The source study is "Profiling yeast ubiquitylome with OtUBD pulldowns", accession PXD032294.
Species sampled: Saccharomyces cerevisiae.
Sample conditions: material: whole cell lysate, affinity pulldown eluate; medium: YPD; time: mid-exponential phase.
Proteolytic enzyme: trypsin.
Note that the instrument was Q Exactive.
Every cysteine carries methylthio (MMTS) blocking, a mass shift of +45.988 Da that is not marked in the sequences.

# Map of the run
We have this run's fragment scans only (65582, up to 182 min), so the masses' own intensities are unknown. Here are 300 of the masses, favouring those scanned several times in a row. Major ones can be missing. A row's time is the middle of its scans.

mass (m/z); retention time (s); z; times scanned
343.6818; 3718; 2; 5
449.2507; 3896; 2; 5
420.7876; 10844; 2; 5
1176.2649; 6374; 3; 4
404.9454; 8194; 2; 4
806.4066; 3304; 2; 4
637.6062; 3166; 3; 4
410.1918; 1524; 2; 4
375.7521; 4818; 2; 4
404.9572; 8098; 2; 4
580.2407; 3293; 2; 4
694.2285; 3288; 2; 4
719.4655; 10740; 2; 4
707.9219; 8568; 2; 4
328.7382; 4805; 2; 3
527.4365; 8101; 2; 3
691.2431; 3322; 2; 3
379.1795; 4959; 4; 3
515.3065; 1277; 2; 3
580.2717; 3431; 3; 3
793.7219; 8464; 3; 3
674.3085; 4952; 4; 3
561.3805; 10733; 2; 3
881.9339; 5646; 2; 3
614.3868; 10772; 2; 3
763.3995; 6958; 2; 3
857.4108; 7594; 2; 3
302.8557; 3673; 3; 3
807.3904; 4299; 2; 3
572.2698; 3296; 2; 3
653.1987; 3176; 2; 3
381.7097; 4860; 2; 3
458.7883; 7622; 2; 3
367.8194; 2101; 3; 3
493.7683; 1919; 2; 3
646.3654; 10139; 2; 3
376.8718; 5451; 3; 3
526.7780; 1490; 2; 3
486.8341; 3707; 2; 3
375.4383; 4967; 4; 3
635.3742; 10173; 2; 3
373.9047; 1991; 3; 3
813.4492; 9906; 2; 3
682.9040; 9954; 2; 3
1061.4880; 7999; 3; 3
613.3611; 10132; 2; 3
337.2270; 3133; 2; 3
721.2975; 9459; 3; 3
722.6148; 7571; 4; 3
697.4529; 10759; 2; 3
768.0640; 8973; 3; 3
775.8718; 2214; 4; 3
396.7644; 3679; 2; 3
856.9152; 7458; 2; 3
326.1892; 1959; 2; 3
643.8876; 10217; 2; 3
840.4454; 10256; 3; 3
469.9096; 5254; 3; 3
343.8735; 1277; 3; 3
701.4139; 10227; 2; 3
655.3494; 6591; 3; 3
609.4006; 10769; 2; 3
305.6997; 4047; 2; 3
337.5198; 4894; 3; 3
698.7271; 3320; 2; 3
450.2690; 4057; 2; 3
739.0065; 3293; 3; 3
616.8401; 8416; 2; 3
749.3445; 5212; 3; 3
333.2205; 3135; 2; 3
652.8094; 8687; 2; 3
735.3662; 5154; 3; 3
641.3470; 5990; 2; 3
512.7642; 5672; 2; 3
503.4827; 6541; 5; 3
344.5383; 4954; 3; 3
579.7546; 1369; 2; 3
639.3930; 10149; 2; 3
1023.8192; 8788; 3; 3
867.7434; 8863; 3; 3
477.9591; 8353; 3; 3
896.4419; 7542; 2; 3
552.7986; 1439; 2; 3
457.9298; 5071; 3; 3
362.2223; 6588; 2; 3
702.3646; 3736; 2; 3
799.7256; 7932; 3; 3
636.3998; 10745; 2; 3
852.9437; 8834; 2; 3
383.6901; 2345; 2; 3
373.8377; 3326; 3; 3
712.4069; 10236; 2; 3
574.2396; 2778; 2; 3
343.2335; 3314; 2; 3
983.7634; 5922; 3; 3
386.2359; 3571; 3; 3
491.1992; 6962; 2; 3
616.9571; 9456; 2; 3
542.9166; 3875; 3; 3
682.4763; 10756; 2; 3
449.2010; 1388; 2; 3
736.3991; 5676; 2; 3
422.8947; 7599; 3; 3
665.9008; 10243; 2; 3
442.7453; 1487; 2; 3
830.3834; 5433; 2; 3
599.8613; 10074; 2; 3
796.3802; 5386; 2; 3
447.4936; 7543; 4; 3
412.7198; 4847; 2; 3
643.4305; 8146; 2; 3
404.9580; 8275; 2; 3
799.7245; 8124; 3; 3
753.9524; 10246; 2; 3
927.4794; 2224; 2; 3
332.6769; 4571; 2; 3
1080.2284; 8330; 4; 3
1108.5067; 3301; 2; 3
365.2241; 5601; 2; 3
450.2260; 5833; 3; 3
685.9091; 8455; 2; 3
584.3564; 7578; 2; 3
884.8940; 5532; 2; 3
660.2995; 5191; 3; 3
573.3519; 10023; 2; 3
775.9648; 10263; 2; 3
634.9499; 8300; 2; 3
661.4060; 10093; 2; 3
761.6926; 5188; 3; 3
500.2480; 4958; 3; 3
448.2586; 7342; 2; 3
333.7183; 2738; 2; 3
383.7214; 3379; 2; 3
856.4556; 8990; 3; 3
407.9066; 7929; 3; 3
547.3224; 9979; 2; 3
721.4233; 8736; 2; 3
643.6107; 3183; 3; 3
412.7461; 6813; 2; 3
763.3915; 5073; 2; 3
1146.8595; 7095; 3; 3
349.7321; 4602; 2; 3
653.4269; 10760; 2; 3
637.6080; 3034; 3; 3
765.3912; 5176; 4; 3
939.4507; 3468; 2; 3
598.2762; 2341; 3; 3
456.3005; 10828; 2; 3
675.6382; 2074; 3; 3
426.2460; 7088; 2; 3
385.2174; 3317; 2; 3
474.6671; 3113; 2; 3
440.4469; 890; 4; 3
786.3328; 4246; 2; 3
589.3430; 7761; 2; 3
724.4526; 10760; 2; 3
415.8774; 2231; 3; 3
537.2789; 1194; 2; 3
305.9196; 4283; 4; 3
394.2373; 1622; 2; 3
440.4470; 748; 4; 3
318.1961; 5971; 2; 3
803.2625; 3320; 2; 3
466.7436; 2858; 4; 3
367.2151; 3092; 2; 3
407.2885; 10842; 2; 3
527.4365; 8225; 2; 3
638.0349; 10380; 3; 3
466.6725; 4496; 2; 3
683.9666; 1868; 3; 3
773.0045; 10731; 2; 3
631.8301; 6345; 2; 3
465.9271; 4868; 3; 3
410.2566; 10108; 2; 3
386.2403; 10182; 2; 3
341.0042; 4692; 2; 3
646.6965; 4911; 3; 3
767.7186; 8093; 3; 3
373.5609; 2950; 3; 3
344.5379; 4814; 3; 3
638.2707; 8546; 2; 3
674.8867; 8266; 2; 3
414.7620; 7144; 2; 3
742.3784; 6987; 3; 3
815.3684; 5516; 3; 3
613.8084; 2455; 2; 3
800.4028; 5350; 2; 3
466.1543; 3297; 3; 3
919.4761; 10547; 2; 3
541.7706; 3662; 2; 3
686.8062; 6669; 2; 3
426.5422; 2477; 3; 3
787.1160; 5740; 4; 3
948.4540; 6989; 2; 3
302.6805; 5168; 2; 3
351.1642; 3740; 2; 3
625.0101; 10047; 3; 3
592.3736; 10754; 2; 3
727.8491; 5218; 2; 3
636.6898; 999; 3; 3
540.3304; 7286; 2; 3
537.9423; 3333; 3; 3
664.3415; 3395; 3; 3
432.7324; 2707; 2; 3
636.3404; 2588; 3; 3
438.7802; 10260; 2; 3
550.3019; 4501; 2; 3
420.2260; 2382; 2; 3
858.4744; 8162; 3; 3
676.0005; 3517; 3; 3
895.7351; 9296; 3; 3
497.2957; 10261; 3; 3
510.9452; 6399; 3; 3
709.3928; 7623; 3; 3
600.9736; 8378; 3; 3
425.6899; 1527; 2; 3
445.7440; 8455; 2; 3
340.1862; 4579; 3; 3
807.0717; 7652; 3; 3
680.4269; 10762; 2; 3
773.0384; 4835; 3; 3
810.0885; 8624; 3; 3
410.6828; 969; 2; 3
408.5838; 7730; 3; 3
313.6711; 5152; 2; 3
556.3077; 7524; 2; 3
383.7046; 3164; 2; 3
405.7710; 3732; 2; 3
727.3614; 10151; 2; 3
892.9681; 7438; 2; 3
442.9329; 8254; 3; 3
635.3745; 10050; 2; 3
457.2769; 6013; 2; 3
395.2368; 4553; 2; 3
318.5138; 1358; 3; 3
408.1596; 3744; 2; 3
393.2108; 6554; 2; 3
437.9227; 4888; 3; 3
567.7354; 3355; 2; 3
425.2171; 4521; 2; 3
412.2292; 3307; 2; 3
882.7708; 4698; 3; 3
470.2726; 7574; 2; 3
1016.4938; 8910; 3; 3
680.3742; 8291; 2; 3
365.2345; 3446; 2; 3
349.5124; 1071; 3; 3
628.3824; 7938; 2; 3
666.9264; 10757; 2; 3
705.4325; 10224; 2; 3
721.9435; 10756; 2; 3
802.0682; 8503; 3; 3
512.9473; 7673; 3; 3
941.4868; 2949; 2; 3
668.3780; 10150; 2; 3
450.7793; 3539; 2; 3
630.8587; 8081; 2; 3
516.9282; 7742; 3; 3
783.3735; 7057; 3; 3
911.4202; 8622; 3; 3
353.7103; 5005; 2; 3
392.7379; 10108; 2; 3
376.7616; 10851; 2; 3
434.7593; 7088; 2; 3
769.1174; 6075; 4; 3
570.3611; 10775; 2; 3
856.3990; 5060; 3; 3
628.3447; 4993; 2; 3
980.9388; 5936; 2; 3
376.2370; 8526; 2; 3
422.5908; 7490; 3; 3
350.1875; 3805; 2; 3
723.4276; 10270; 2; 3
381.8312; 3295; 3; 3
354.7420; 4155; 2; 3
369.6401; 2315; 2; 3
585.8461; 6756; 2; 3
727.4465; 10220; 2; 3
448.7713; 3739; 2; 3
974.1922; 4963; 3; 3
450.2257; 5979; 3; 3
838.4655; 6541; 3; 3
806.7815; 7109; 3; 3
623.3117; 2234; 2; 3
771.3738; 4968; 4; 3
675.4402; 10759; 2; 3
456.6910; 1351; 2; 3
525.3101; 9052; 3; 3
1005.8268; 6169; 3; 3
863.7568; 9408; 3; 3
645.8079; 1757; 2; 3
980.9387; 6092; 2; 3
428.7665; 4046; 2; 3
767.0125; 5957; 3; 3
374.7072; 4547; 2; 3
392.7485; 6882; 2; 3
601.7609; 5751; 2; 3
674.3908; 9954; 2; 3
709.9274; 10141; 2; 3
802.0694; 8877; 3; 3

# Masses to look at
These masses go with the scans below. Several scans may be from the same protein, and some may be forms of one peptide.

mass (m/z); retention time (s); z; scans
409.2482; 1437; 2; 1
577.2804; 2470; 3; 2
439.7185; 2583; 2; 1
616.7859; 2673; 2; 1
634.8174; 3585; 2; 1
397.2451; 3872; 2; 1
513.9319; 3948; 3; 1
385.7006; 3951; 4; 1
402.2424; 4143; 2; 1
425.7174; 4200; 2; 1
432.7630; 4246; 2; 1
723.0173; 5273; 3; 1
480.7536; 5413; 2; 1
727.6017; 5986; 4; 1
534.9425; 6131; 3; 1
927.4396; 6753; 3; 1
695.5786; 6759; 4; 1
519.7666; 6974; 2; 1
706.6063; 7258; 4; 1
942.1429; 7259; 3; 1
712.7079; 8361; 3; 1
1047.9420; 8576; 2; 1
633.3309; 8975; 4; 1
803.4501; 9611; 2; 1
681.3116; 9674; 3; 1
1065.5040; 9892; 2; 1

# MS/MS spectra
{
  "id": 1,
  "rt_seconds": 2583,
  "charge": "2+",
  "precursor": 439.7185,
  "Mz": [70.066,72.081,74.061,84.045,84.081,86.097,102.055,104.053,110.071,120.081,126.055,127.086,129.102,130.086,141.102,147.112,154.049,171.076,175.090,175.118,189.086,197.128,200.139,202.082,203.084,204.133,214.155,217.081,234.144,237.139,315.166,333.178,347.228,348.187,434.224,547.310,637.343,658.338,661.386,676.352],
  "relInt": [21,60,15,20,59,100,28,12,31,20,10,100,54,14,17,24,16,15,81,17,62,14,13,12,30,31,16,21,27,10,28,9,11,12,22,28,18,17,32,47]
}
Candidate: AMELTEGK
Certainty: near certain
Other possibilities: none found
Peak annotations: imm T 74.061; imm E-H2O 84.045; imm K-NH3 84.081; imm L/I 86.097; imm E 102.055; imm M 104.053; y1-H2O 129.102; y1-NH3 130.086; y1 147.112; a2 175.090; b2 203.084; y2 204.133; y3-H2O 315.166; y3 333.178; y4 434.224; y5 547.310; y6-H2O 658.338; y6 676.352

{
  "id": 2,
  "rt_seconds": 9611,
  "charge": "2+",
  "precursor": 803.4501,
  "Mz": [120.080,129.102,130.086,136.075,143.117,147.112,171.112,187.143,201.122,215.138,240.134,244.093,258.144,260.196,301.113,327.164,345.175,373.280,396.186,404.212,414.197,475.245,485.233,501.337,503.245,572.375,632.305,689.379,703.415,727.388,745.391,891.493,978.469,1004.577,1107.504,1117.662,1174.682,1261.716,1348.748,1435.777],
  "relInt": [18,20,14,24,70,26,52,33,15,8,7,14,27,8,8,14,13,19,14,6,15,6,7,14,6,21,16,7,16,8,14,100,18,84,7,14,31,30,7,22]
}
Candidate: AVSSSGLLSTMAQLIK
Certainty: near certain
Other possibilities: none found
Peak annotations: y1-H2O 129.102; y1-NH3 130.086; a2 143.117; y1 147.112; b2 171.112; internal-LS 201.122; b3-H2O 240.134; b3 258.144; y2 260.196; b4-H2O 327.164; b4 345.175; y3 373.280; b5-H2O 414.197; y4 501.337; y5 572.375; y6 703.415; y8 891.493; y9 1004.577; y10 1117.662; y11 1174.682; y12 1261.716; y13 1348.748; y14 1435.777

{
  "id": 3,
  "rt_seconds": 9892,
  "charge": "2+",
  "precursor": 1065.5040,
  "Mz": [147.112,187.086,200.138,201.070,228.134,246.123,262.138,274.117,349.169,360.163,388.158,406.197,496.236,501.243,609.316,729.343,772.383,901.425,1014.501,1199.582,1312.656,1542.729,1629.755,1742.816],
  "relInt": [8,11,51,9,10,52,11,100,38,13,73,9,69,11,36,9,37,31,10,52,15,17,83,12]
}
Candidate: SWNISDDLGQIEYIFSDK
Certainty: near certain
Other possibilities: none found
Peak annotations: y1 147.112; internal-NI-CO 200.138; internal-NI 228.134; a2 246.123; y2 262.138; b2 274.117; y3 349.169; a3 360.163; b3 388.158; internal-IEY 406.197; y4 496.236; b4 501.243; y5 609.316; y6 772.383; y7 901.425; y8 1014.501; y10 1199.582; y11 1312.656; y13 1542.729; y14 1629.755

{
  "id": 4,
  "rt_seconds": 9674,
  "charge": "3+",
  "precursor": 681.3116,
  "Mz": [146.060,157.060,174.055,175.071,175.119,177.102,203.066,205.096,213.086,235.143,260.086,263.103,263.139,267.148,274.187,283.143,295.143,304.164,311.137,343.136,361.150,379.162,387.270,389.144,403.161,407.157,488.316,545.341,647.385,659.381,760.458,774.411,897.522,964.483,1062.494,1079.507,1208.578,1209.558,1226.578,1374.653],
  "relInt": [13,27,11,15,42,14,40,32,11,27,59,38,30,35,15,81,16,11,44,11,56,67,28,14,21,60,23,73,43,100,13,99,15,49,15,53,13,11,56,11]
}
Candidate: SDGFVYFFDW[+3.9949]DNGTLVR
Certainty: very likely
Other possibilities: none found
Peak annotations: a2 175.071; y1 175.119; internal-GF-CO 177.102; b2 203.066; internal-GF 205.096; internal-VY-CO 235.143; b3 260.086; internal-FD 263.103; internal-VY 263.139; internal-FF-CO 267.148; y2 274.187; internal-YF-CO 283.143; internal-FF 295.143; internal-GFV 304.164; internal-YF 311.137; a4 379.162; y3 387.270; b4-H2O 389.144; b4 407.157; y4 488.316; y5 545.341; y6 659.381; y7 774.411; y8 964.483; y9-NH3 1062.494; y9 1079.507; y10-H2O 1208.578; y10-NH3 1209.558; y10 1226.578

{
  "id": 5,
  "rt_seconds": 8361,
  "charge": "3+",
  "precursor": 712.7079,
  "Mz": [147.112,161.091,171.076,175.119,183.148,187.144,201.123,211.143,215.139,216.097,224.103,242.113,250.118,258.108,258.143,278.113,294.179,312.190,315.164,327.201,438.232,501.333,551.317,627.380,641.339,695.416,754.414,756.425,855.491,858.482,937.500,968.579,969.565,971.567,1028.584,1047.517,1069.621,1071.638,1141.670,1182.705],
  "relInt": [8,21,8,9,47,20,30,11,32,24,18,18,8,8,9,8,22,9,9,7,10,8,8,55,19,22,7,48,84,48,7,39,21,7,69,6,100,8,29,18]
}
Candidate: STSQNYSNLLGIYGHIIQK
Certainty: very likely
Other possibilities: none found
Peak annotations: y1 147.112; a2 161.091; b2-H2O 171.076; b3-H2O 258.108; y2-NH3 258.143; internal-SNL 315.164; y4 501.333; y6 695.416; y7 858.482; y8 971.567; y9 1028.584; y10 1141.670

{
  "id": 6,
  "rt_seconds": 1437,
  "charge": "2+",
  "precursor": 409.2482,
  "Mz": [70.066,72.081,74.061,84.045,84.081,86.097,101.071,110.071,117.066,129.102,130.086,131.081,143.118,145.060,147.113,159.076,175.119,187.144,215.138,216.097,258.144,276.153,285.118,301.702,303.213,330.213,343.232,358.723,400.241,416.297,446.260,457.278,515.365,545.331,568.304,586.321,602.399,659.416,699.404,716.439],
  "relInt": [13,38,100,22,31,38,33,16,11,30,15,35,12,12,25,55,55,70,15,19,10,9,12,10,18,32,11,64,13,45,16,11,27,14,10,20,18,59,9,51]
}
Candidate: TGGSVLKR
Certainty: near certain
Other possibilities: none found
Peak annotations: imm V 72.081; a1 74.061; imm K-NH3 84.081; imm L/I 86.097; internal-GS-CO 117.066; a2 131.081; internal-GS 145.060; b2 159.076; y1 175.119; b3 216.097; b4-H2O 285.118; y5++ 301.702; y2 303.213; y6++ 330.213; y7++ 358.723; precursor-H2O++ 400.241; y3 416.297; y4 515.365; y5 602.399; y6 659.416; y7 716.439

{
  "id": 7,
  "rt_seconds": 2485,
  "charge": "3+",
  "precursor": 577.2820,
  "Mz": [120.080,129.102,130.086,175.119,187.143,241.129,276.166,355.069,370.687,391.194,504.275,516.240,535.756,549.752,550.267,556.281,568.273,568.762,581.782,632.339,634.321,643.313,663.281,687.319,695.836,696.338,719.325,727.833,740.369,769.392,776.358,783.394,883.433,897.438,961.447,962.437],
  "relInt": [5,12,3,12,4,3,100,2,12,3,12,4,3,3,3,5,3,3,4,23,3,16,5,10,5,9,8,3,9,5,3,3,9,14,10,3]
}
Candidate: TREEM[+15.9949]LANHQLDTR
Certainty: near certain
Other possibilities: none found
Peak annotations: y1 175.119; b2-NH3 241.129; y2 276.166; y3 391.194; y4 504.275; b4 516.240; b9++ 549.752; y5 632.339; b5 663.281; b12-NH3++ 719.325; b12++ 727.833; y6 769.392; b6 776.358; b7-CH4SO 783.394; y7 883.433; b8-CH4SO 897.438; b8 961.447

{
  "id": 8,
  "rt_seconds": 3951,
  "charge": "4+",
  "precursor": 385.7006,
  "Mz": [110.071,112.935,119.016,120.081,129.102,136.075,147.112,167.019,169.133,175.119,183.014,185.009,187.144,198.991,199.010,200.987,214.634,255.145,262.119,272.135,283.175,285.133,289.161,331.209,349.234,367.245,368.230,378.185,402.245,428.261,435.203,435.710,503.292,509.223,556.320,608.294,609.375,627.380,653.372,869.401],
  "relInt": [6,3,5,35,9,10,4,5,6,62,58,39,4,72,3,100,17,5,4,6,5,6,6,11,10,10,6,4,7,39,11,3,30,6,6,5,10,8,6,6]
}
Candidate: FHSHVFNPATINR
Certainty: near certain
Other possibilities: none found
Peak annotations: imm H 110.071; imm F 120.081; y1 175.119; y2-NH3 272.135; b2 285.133; y2 289.161; b6++ 378.185; y3 402.245; b7++ 435.203; y4 503.292; b4 509.223; y5-H2O 556.320; b5 608.294; y6-H2O 653.372; b7 869.401

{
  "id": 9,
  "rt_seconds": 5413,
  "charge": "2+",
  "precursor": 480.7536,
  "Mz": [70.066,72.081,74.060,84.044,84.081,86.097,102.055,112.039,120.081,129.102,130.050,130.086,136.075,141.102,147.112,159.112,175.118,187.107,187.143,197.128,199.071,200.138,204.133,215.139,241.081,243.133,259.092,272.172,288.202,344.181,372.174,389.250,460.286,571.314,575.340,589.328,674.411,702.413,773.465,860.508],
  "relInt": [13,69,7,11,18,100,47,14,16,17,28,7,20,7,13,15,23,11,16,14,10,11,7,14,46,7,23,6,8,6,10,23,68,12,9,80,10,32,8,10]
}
Candidate: [+42.0106]-SELEATIR
Certainty: near certain
Other possibilities: none found
Peak annotations: imm T 74.060; imm E-H2O 84.044; imm L/I 86.097; a1 102.055; b1 130.050; y1 175.118; internal-TI-CO 187.143; internal-TI-H2O 197.128; internal-TI 215.139; b2-H2O 241.081; internal-EL 243.133; b2 259.092; y2 288.202; a3 344.181; b3 372.174; y3 389.250; y4 460.286; y5-H2O 571.314; y5 589.328; y6 702.413

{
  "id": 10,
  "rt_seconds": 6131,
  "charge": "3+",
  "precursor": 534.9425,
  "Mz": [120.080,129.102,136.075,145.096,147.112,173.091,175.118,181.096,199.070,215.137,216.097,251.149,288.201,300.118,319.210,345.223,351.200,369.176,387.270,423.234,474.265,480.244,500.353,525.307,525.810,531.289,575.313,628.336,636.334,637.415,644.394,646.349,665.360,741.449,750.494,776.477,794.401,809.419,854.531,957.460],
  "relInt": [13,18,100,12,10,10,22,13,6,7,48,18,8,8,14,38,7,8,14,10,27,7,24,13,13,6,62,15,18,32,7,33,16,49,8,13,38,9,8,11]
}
Candidate: TALHLEEYATEGLR
Certainty: near certain
Other possibilities: none found
Peak annotations: imm Y 136.075; a2 145.096; b2 173.091; y1 175.118; internal-LH 251.149; y2 288.201; y3 345.223; b4 423.234; y4 474.265; y5 575.313; y6-H2O 628.336; y6 646.349; b6 665.360; b7 794.401; y7 809.419; b8 957.460

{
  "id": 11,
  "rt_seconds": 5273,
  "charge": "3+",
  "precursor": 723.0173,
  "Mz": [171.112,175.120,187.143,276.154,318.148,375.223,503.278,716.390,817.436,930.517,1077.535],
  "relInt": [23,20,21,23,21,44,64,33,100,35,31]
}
Candidate: GIM[+15.9949]NISNTGGEM[+15.9949]LTNVQVEK
Certainty: very likely
Other possibilities: none found
Peak annotations: b2 171.112; y2 276.154; b3 318.148; y3 375.223; y4 503.278; y6 716.390; y7 817.436; y8 930.517

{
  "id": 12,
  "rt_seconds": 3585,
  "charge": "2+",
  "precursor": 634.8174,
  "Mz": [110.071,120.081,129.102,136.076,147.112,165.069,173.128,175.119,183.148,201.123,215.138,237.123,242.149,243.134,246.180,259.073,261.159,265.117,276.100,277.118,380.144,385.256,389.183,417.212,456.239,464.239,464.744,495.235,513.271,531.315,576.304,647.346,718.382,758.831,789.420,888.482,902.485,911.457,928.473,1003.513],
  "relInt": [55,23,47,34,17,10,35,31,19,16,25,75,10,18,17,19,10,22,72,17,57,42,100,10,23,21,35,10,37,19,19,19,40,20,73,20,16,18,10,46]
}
Candidate: TYDVAAASVTNR at M+1
Certainty: near certain
Other possibilities: none found
Peak annotations: imm Y 136.076; y1 175.119; a2 237.123; internal-VAA 242.149; b2 265.117; b3 380.144; y5 576.304; y6 647.346; y7 718.382; y8 789.420; y9 888.482; y10 1003.513

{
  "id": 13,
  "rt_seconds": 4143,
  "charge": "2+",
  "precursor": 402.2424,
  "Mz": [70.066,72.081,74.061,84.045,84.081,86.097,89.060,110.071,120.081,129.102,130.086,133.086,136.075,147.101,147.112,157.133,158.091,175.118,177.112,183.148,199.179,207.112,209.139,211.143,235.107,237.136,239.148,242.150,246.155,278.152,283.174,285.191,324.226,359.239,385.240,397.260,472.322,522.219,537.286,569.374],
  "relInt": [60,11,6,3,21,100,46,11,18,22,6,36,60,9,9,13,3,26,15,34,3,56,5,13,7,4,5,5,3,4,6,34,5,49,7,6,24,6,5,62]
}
Candidate: AYPILAR
Certainty: near certain
Other possibilities: none found
Peak annotations: imm P 70.066; imm L/I 86.097; imm Y 136.075; y1-NH3 158.091; y1 175.118; internal-PI-CO 183.148; a2 207.112; internal-PI 211.143; b2 235.107; y2 246.155; y5++ 285.191; internal-PIL 324.226; y3 359.239; y4 472.322; y5 569.374

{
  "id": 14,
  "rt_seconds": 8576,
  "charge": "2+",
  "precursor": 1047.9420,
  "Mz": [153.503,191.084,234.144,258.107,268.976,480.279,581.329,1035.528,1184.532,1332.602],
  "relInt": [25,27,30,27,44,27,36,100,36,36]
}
Candidate: SMSDNTQFCPEDLTFVSK
Certainty: very likely
Other possibilities: none found
Peak annotations: a2 191.084; y2 234.144; y4 480.279; y5 581.329; y9 1035.528; y10 1184.532

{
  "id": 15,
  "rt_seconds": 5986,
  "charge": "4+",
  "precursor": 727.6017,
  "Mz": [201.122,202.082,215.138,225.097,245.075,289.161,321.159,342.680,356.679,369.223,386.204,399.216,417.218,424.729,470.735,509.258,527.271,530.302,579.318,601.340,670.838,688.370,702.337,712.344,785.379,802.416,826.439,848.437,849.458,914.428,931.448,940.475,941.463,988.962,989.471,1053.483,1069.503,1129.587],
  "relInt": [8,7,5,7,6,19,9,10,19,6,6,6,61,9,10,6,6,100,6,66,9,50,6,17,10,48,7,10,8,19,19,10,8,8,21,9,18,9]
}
Candidate: KNFHNAIDEFSTKEDSLENSALQNR
Certainty: near certain
Other possibilities: none found
Peak annotations: internal-SL 201.122; internal-NS 202.082; internal-DE 245.075; y2 289.161; b5++ 321.159; b6++ 356.679; internal-NSAL 386.204; y3 417.218; b8++ 470.735; b4-H2O 509.258; b4 527.271; y4 530.302; y5 601.340; y6 688.370; b6 712.344; y7-NH3 785.379; y7 802.416; y8-NH3 914.428; y8 931.448; b17++ 988.962; b18++ 1053.483; b9 1069.503

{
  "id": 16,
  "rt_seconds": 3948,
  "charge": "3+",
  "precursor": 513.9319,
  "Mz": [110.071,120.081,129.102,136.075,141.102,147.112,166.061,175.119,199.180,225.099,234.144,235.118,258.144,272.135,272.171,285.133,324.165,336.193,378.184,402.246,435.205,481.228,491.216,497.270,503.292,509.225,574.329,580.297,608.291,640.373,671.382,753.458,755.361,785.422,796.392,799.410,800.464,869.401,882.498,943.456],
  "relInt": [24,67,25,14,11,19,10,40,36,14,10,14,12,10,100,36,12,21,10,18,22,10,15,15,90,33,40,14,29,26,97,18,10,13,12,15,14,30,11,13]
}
Same neutral mass as scan 8, in a different charge state and at about the same time. The peaks in common include scan 8's b4, b5, b6++, b7, b7++, y1, y3 and y4.
Candidate: FHSHVFNPATINR
Certainty: near certain
Other possibilities: none found
Peak annotations: imm H 110.071; imm F 120.081; y1 175.119; internal-HS 225.099; y2-NH3 272.135; b2 285.133; internal-SHV 324.165; y6++ 336.193; b6++ 378.184; y3 402.246; b7++ 435.205; a4 481.228; b4-H2O 491.216; internal-PATIN 497.270; y4 503.292; b4 509.225; y5 574.329; a5 580.297; b5 608.291; y6 671.382; b6 755.361; y7 785.422; b7 869.401

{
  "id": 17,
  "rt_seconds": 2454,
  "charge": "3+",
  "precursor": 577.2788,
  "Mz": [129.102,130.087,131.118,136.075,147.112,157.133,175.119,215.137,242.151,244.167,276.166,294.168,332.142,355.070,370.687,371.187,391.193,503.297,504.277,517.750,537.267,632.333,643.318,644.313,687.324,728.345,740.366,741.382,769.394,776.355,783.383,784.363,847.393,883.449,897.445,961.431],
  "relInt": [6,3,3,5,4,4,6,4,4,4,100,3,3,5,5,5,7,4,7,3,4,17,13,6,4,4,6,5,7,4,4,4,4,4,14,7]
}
Same precursor as scan 7. Shared peaks include scan 7's b8, y1, y2, y3, y4, y5, y6 and y7.
Candidate: TREEM[+15.9949]LANHQLDTR
Certainty: near certain
Other possibilities: none found
Peak annotations: y1 175.119; internal-QL 242.151; y2 276.166; b5++ 332.142; y3 391.193; y4 504.277; y5 632.333; y6 769.394; b6 776.355; b7 847.393; y7 883.449; b8-CH4SO 897.445; b8 961.431

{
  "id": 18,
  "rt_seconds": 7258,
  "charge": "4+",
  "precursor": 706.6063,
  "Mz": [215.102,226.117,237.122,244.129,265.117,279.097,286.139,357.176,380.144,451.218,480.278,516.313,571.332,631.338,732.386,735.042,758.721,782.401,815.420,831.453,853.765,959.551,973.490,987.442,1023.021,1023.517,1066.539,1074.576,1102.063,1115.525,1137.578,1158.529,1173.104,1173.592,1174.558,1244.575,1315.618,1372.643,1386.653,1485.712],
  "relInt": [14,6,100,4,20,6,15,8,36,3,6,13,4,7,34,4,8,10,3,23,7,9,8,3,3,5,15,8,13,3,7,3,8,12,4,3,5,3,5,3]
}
Candidate: TYDVAAASVTNREEELDKVTDVIER
Certainty: near certain
Other possibilities: none found
Peak annotations: internal-DV 215.102; a2 237.122; internal-DK 244.129; b2 265.117; internal-YD 279.097; internal-DVA 286.139; internal-DVAA 357.176; b3 380.144; y8++ 480.278; y4 516.313; y5 631.338; y6 732.386; y19+++ 735.042; y20+++ 758.721; y21+++ 782.401; y22+++ 815.420; y7 831.453; y23+++ 853.765; y8 959.551; y16++ 973.490; y17++ 1023.021; y17++ M+1 1023.517; y18++ 1066.539; y9 1074.576; y19++ 1102.063; y20++ 1137.578; y21++ 1173.104

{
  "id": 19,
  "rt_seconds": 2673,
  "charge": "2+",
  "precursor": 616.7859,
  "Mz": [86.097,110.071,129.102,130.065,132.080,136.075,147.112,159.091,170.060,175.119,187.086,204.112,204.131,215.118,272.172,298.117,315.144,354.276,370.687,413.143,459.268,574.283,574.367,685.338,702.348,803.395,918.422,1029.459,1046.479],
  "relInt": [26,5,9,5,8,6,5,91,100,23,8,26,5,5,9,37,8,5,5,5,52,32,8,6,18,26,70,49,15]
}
Candidate: WQDTQN[+0.9840]GNIR
Certainty: near certain
Other possibilities: none found
Peak annotations: imm L/I 86.097; imm W 159.091; y1 175.119; b2-NH3 298.117; b2 315.144; b3-NH3 413.143; y4 459.268; y5 574.283; y6 702.348; y7 803.395; y8 918.422; y9-NH3 1029.459; y9 1046.479

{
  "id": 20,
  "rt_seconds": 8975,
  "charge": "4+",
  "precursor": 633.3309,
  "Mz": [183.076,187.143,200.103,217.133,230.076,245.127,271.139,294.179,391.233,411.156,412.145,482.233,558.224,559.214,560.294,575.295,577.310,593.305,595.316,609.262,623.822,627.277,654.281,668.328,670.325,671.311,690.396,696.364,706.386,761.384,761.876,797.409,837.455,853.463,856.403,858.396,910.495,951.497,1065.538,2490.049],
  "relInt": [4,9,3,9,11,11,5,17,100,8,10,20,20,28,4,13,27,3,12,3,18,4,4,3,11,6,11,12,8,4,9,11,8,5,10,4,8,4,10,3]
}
Candidate: VK[+114.0317]GIDFHPTEPWVLTTLYSGR
Certainty: long shot
Other possibilities: none found
Peak annotations: y4 482.233; y5-H2O 577.310; y5 595.316; b11++ 668.328; y6 696.364; y7 797.409; y8 910.495

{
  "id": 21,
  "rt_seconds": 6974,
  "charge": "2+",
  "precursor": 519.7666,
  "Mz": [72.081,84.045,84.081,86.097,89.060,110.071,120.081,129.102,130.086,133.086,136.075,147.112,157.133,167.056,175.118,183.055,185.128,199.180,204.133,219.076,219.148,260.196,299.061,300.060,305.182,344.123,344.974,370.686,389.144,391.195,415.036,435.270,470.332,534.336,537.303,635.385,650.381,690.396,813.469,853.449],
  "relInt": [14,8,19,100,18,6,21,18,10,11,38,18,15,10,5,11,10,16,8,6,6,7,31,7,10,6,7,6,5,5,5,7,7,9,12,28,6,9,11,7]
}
Candidate: [-17.0265]-QNYLNYIK
Certainty: near certain
Other possibilities: none found
Peak annotations: a1 84.045; imm K-NH3 84.081; imm L/I 86.097; y1-H2O 129.102; y1-NH3 130.086; imm Y 136.075; y1 147.112; y2 260.196; b3 389.144; internal-NYL 391.195; y4 537.303; y5 650.381

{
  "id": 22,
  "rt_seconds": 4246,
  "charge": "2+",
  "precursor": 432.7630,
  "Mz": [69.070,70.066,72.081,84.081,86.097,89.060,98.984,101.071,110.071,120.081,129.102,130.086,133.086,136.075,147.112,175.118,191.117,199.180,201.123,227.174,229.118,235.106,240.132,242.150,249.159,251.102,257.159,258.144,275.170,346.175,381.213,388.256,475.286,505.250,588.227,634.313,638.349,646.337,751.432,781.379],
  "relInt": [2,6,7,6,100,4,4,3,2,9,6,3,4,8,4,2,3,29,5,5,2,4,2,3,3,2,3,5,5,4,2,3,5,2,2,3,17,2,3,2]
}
Candidate: LIYSLQK
Certainty: near certain
Other possibilities: none found
Peak annotations: imm K-NH3 84.081; imm L/I 86.097; imm Q 101.071; y1-H2O 129.102; y1-NH3 130.086; imm Y 136.075; y1 147.112; a2 199.180; internal-SL 201.123; b2 227.174; internal-LQ 242.150; internal-YS 251.102; y2-H2O 257.159; y2-NH3 258.144; y2 275.170; y3 388.256; y4 475.286; y5 638.349; y6 751.432

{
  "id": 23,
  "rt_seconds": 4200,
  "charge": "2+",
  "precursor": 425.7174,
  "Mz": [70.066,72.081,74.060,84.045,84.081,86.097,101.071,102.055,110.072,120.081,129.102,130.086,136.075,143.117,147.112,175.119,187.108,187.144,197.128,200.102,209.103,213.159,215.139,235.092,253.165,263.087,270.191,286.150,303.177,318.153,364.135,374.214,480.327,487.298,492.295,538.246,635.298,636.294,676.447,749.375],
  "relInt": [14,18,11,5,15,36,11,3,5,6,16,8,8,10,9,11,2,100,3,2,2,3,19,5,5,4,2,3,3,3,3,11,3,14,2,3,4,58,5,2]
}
Candidate: TLCLAQR
Certainty: toss-up
Other possibilities: TLCIAQR, toss-up
Peak annotations, assuming the first: a1 74.060; imm Q-NH3 84.045; imm L/I 86.097; imm Q 101.071; y1 175.119; a2 187.144; b2-H2O 197.128; internal-AQ 200.102; b2 215.139; internal-LC-CO 235.092; internal-LC 263.087; y2-NH3 286.150; y2 303.177; b3 364.135; y3 374.214; y4 487.298; y5 636.294; y6 749.375

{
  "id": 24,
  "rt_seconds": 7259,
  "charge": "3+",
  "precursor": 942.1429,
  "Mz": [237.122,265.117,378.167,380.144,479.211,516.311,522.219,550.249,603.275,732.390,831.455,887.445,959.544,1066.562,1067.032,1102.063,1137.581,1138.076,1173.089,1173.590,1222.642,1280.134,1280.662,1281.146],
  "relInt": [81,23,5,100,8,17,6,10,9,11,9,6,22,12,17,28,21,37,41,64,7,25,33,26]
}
Candidate: TYDVAAASVTNREEELDKVTDVIER at M+1
Certainty: very likely
Other possibilities: none found
Peak annotations: a2 237.122; b2 265.117; internal-YDV 378.167; b3 380.144; b4 479.211; y4 516.311; b5 550.249; b6-H2O 603.275; y6 732.390; y7 831.455; y8 959.544; y19++ 1102.063; y20++ 1137.581; y20++ M+1 1138.076; y21++ 1173.089; y21++ M+1 1173.590; y22++ 1222.642; y23++ 1280.134

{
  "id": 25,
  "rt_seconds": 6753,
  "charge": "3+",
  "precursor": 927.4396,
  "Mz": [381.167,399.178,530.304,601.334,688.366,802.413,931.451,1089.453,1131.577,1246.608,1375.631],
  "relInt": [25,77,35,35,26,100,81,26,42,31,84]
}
Candidate: NFHNAIDEFSTKEDSLENSALQNR at M+1
Certainty: very likely
Other possibilities: none found
Peak annotations: b3-H2O 381.167; b3 399.178; y4 530.304; y5 601.334; y6 688.366; y7 802.413; y8 931.451; y10 1131.577; y11 1246.608; y12 1375.631

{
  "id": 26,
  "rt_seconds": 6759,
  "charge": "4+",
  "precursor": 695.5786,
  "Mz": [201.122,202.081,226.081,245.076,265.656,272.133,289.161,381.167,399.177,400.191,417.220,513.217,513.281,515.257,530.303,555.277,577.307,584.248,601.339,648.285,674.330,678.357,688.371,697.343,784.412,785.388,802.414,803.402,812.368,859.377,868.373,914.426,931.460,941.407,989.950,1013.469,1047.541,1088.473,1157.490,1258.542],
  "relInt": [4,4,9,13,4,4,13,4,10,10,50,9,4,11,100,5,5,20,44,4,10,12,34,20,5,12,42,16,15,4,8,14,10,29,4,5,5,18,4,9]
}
Relative to scan 15, this peptide measures about 128.09 Da lighter. The peaks in common include scan 15's y2, y3, y4, y5, y6, y7 and y8. Shifted by that mass: that scan's b4 to 399.177 (b3 here), b6 to 584.248 (b5 here), b9 to 941.407 (b8 here).
Candidate: NFHNAIDEFSTKEDSLENSALQNR
Certainty: near certain
Other possibilities: none found
Peak annotations: internal-SL 201.122; internal-NS 202.081; internal-DE 245.076; y4++ 265.656; y2-NH3 272.133; y2 289.161; b3-H2O 381.167; b3 399.177; y3-NH3 400.191; y3 417.220; b4 513.217; y4-NH3 513.281; y4 530.303; b5 584.248; y5 601.339; y6 688.371; b6 697.343; y7-H2O 784.412; y7-NH3 785.388; y7 802.414; b7 812.368; b15-H2O++ 859.377; b15++ 868.373; y8-NH3 914.426; y8 931.460; b8 941.407; b9 1088.473; b10-H2O 1157.490; b11-H2O 1258.542

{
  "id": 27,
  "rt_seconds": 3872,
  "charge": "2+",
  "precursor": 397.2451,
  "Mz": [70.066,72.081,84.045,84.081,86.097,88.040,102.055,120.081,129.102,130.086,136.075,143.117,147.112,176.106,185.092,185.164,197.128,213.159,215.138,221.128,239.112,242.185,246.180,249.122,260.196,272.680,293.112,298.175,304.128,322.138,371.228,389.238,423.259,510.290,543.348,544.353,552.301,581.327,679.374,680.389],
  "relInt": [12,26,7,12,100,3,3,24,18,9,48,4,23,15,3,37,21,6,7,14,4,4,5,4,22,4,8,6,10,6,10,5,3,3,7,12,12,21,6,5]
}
Candidate: LVASYLK
Certainty: near certain
Other possibilities: none found
Peak annotations: imm V 72.081; imm K-NH3 84.081; imm L/I 86.097; y1-H2O 129.102; y1-NH3 130.086; imm Y 136.075; y1 147.112; a2 185.164; b2 213.159; y2-H2O 242.185; y2 260.196; internal-ASY-H2O 304.128; internal-ASY 322.138; b4 371.228; y3 423.259; y4 510.290; y5 581.327; y6 680.389

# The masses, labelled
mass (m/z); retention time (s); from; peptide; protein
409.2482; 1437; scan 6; TGGSVLKR; DNF2
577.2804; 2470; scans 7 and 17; TREEM[+15.9949]LANHQLDTR; DNF2
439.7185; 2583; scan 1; AMELTEGK; ACL4
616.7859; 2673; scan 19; WQDTQN[+0.9840]GNIR; DNF2
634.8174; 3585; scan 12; TYDVAAASVTNR at M+1; DNF2
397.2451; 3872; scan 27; LVASYLK; YOL057W
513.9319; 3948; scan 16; FHSHVFNPATINR; PHO91
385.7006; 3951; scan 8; FHSHVFNPATINR; PHO91
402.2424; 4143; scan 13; AYPILAR; ACL4
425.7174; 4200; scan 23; TLCLAQR (I or L uncertain); DNF2 (or a close relative)
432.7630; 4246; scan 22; LIYSLQK; PHO91
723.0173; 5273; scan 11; GIM[+15.9949]NISNTGGEM[+15.9949]LTNVQVEK; ACL4
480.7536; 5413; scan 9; [+42.0106]-SELEATIR; ACL4
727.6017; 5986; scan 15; KNFHNAIDEFSTKEDSLENSALQNR; DNF2
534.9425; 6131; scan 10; TALHLEEYATEGLR; DNF2
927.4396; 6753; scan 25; NFHNAIDEFSTKEDSLENSALQNR at M+1; DNF2
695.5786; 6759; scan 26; NFHNAIDEFSTKEDSLENSALQNR; DNF2
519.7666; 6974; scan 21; [-17.0265]-QNYLNYIK; PHO91
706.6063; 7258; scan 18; TYDVAAASVTNREEELDKVTDVIER; DNF2
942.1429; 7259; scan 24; TYDVAAASVTNREEELDKVTDVIER at M+1; DNF2
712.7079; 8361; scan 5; STSQNYSNLLGIYGHIIQK; STU2
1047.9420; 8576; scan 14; SMSDNTQFCPEDLTFVSK; DNF2
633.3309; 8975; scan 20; VK[+114.0317]GIDFHPTEPWVLTTLYSGR (only a guess); SEC27, if the peptide is right
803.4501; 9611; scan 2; AVSSSGLLSTMAQLIK; PHO91
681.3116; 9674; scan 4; SDGFVYFFDW[+3.9949]DNGTLVR; SEC27
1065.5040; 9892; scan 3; SWNISDDLGQIEYIFSDK; DNF2

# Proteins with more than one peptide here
- Scans 1, 9, 11 and 13: 4 peptides of Assembly chaperone of RPL4 (ACL4, Q03771). These scans cover residues 2-9, 61-67, 102-121 and 154-161 of its 387 residues.
- Scans 2, 8, 16, 21 and 22: 4 peptides of Low-affinity phosphate transporter PHO91 (PHO91, P27514). These scans cover residues 28-34, 252-272 and 755-770 of its 894 residues.
- Scans 3, 6, 7, 10, 12, 14, 15, 17, 18, 19, 23, 24, 25 and 26: 11 peptides of Phospholipid-transporting ATPase DNF2 (DNF2, Q12675). These scans cover residues 53-60, 177-201, 532-541, 696-713, 777-794, 939-959, 972-996 and 1570-1583 of its 1612 residues. 1 of the peptides could also come from a close relative.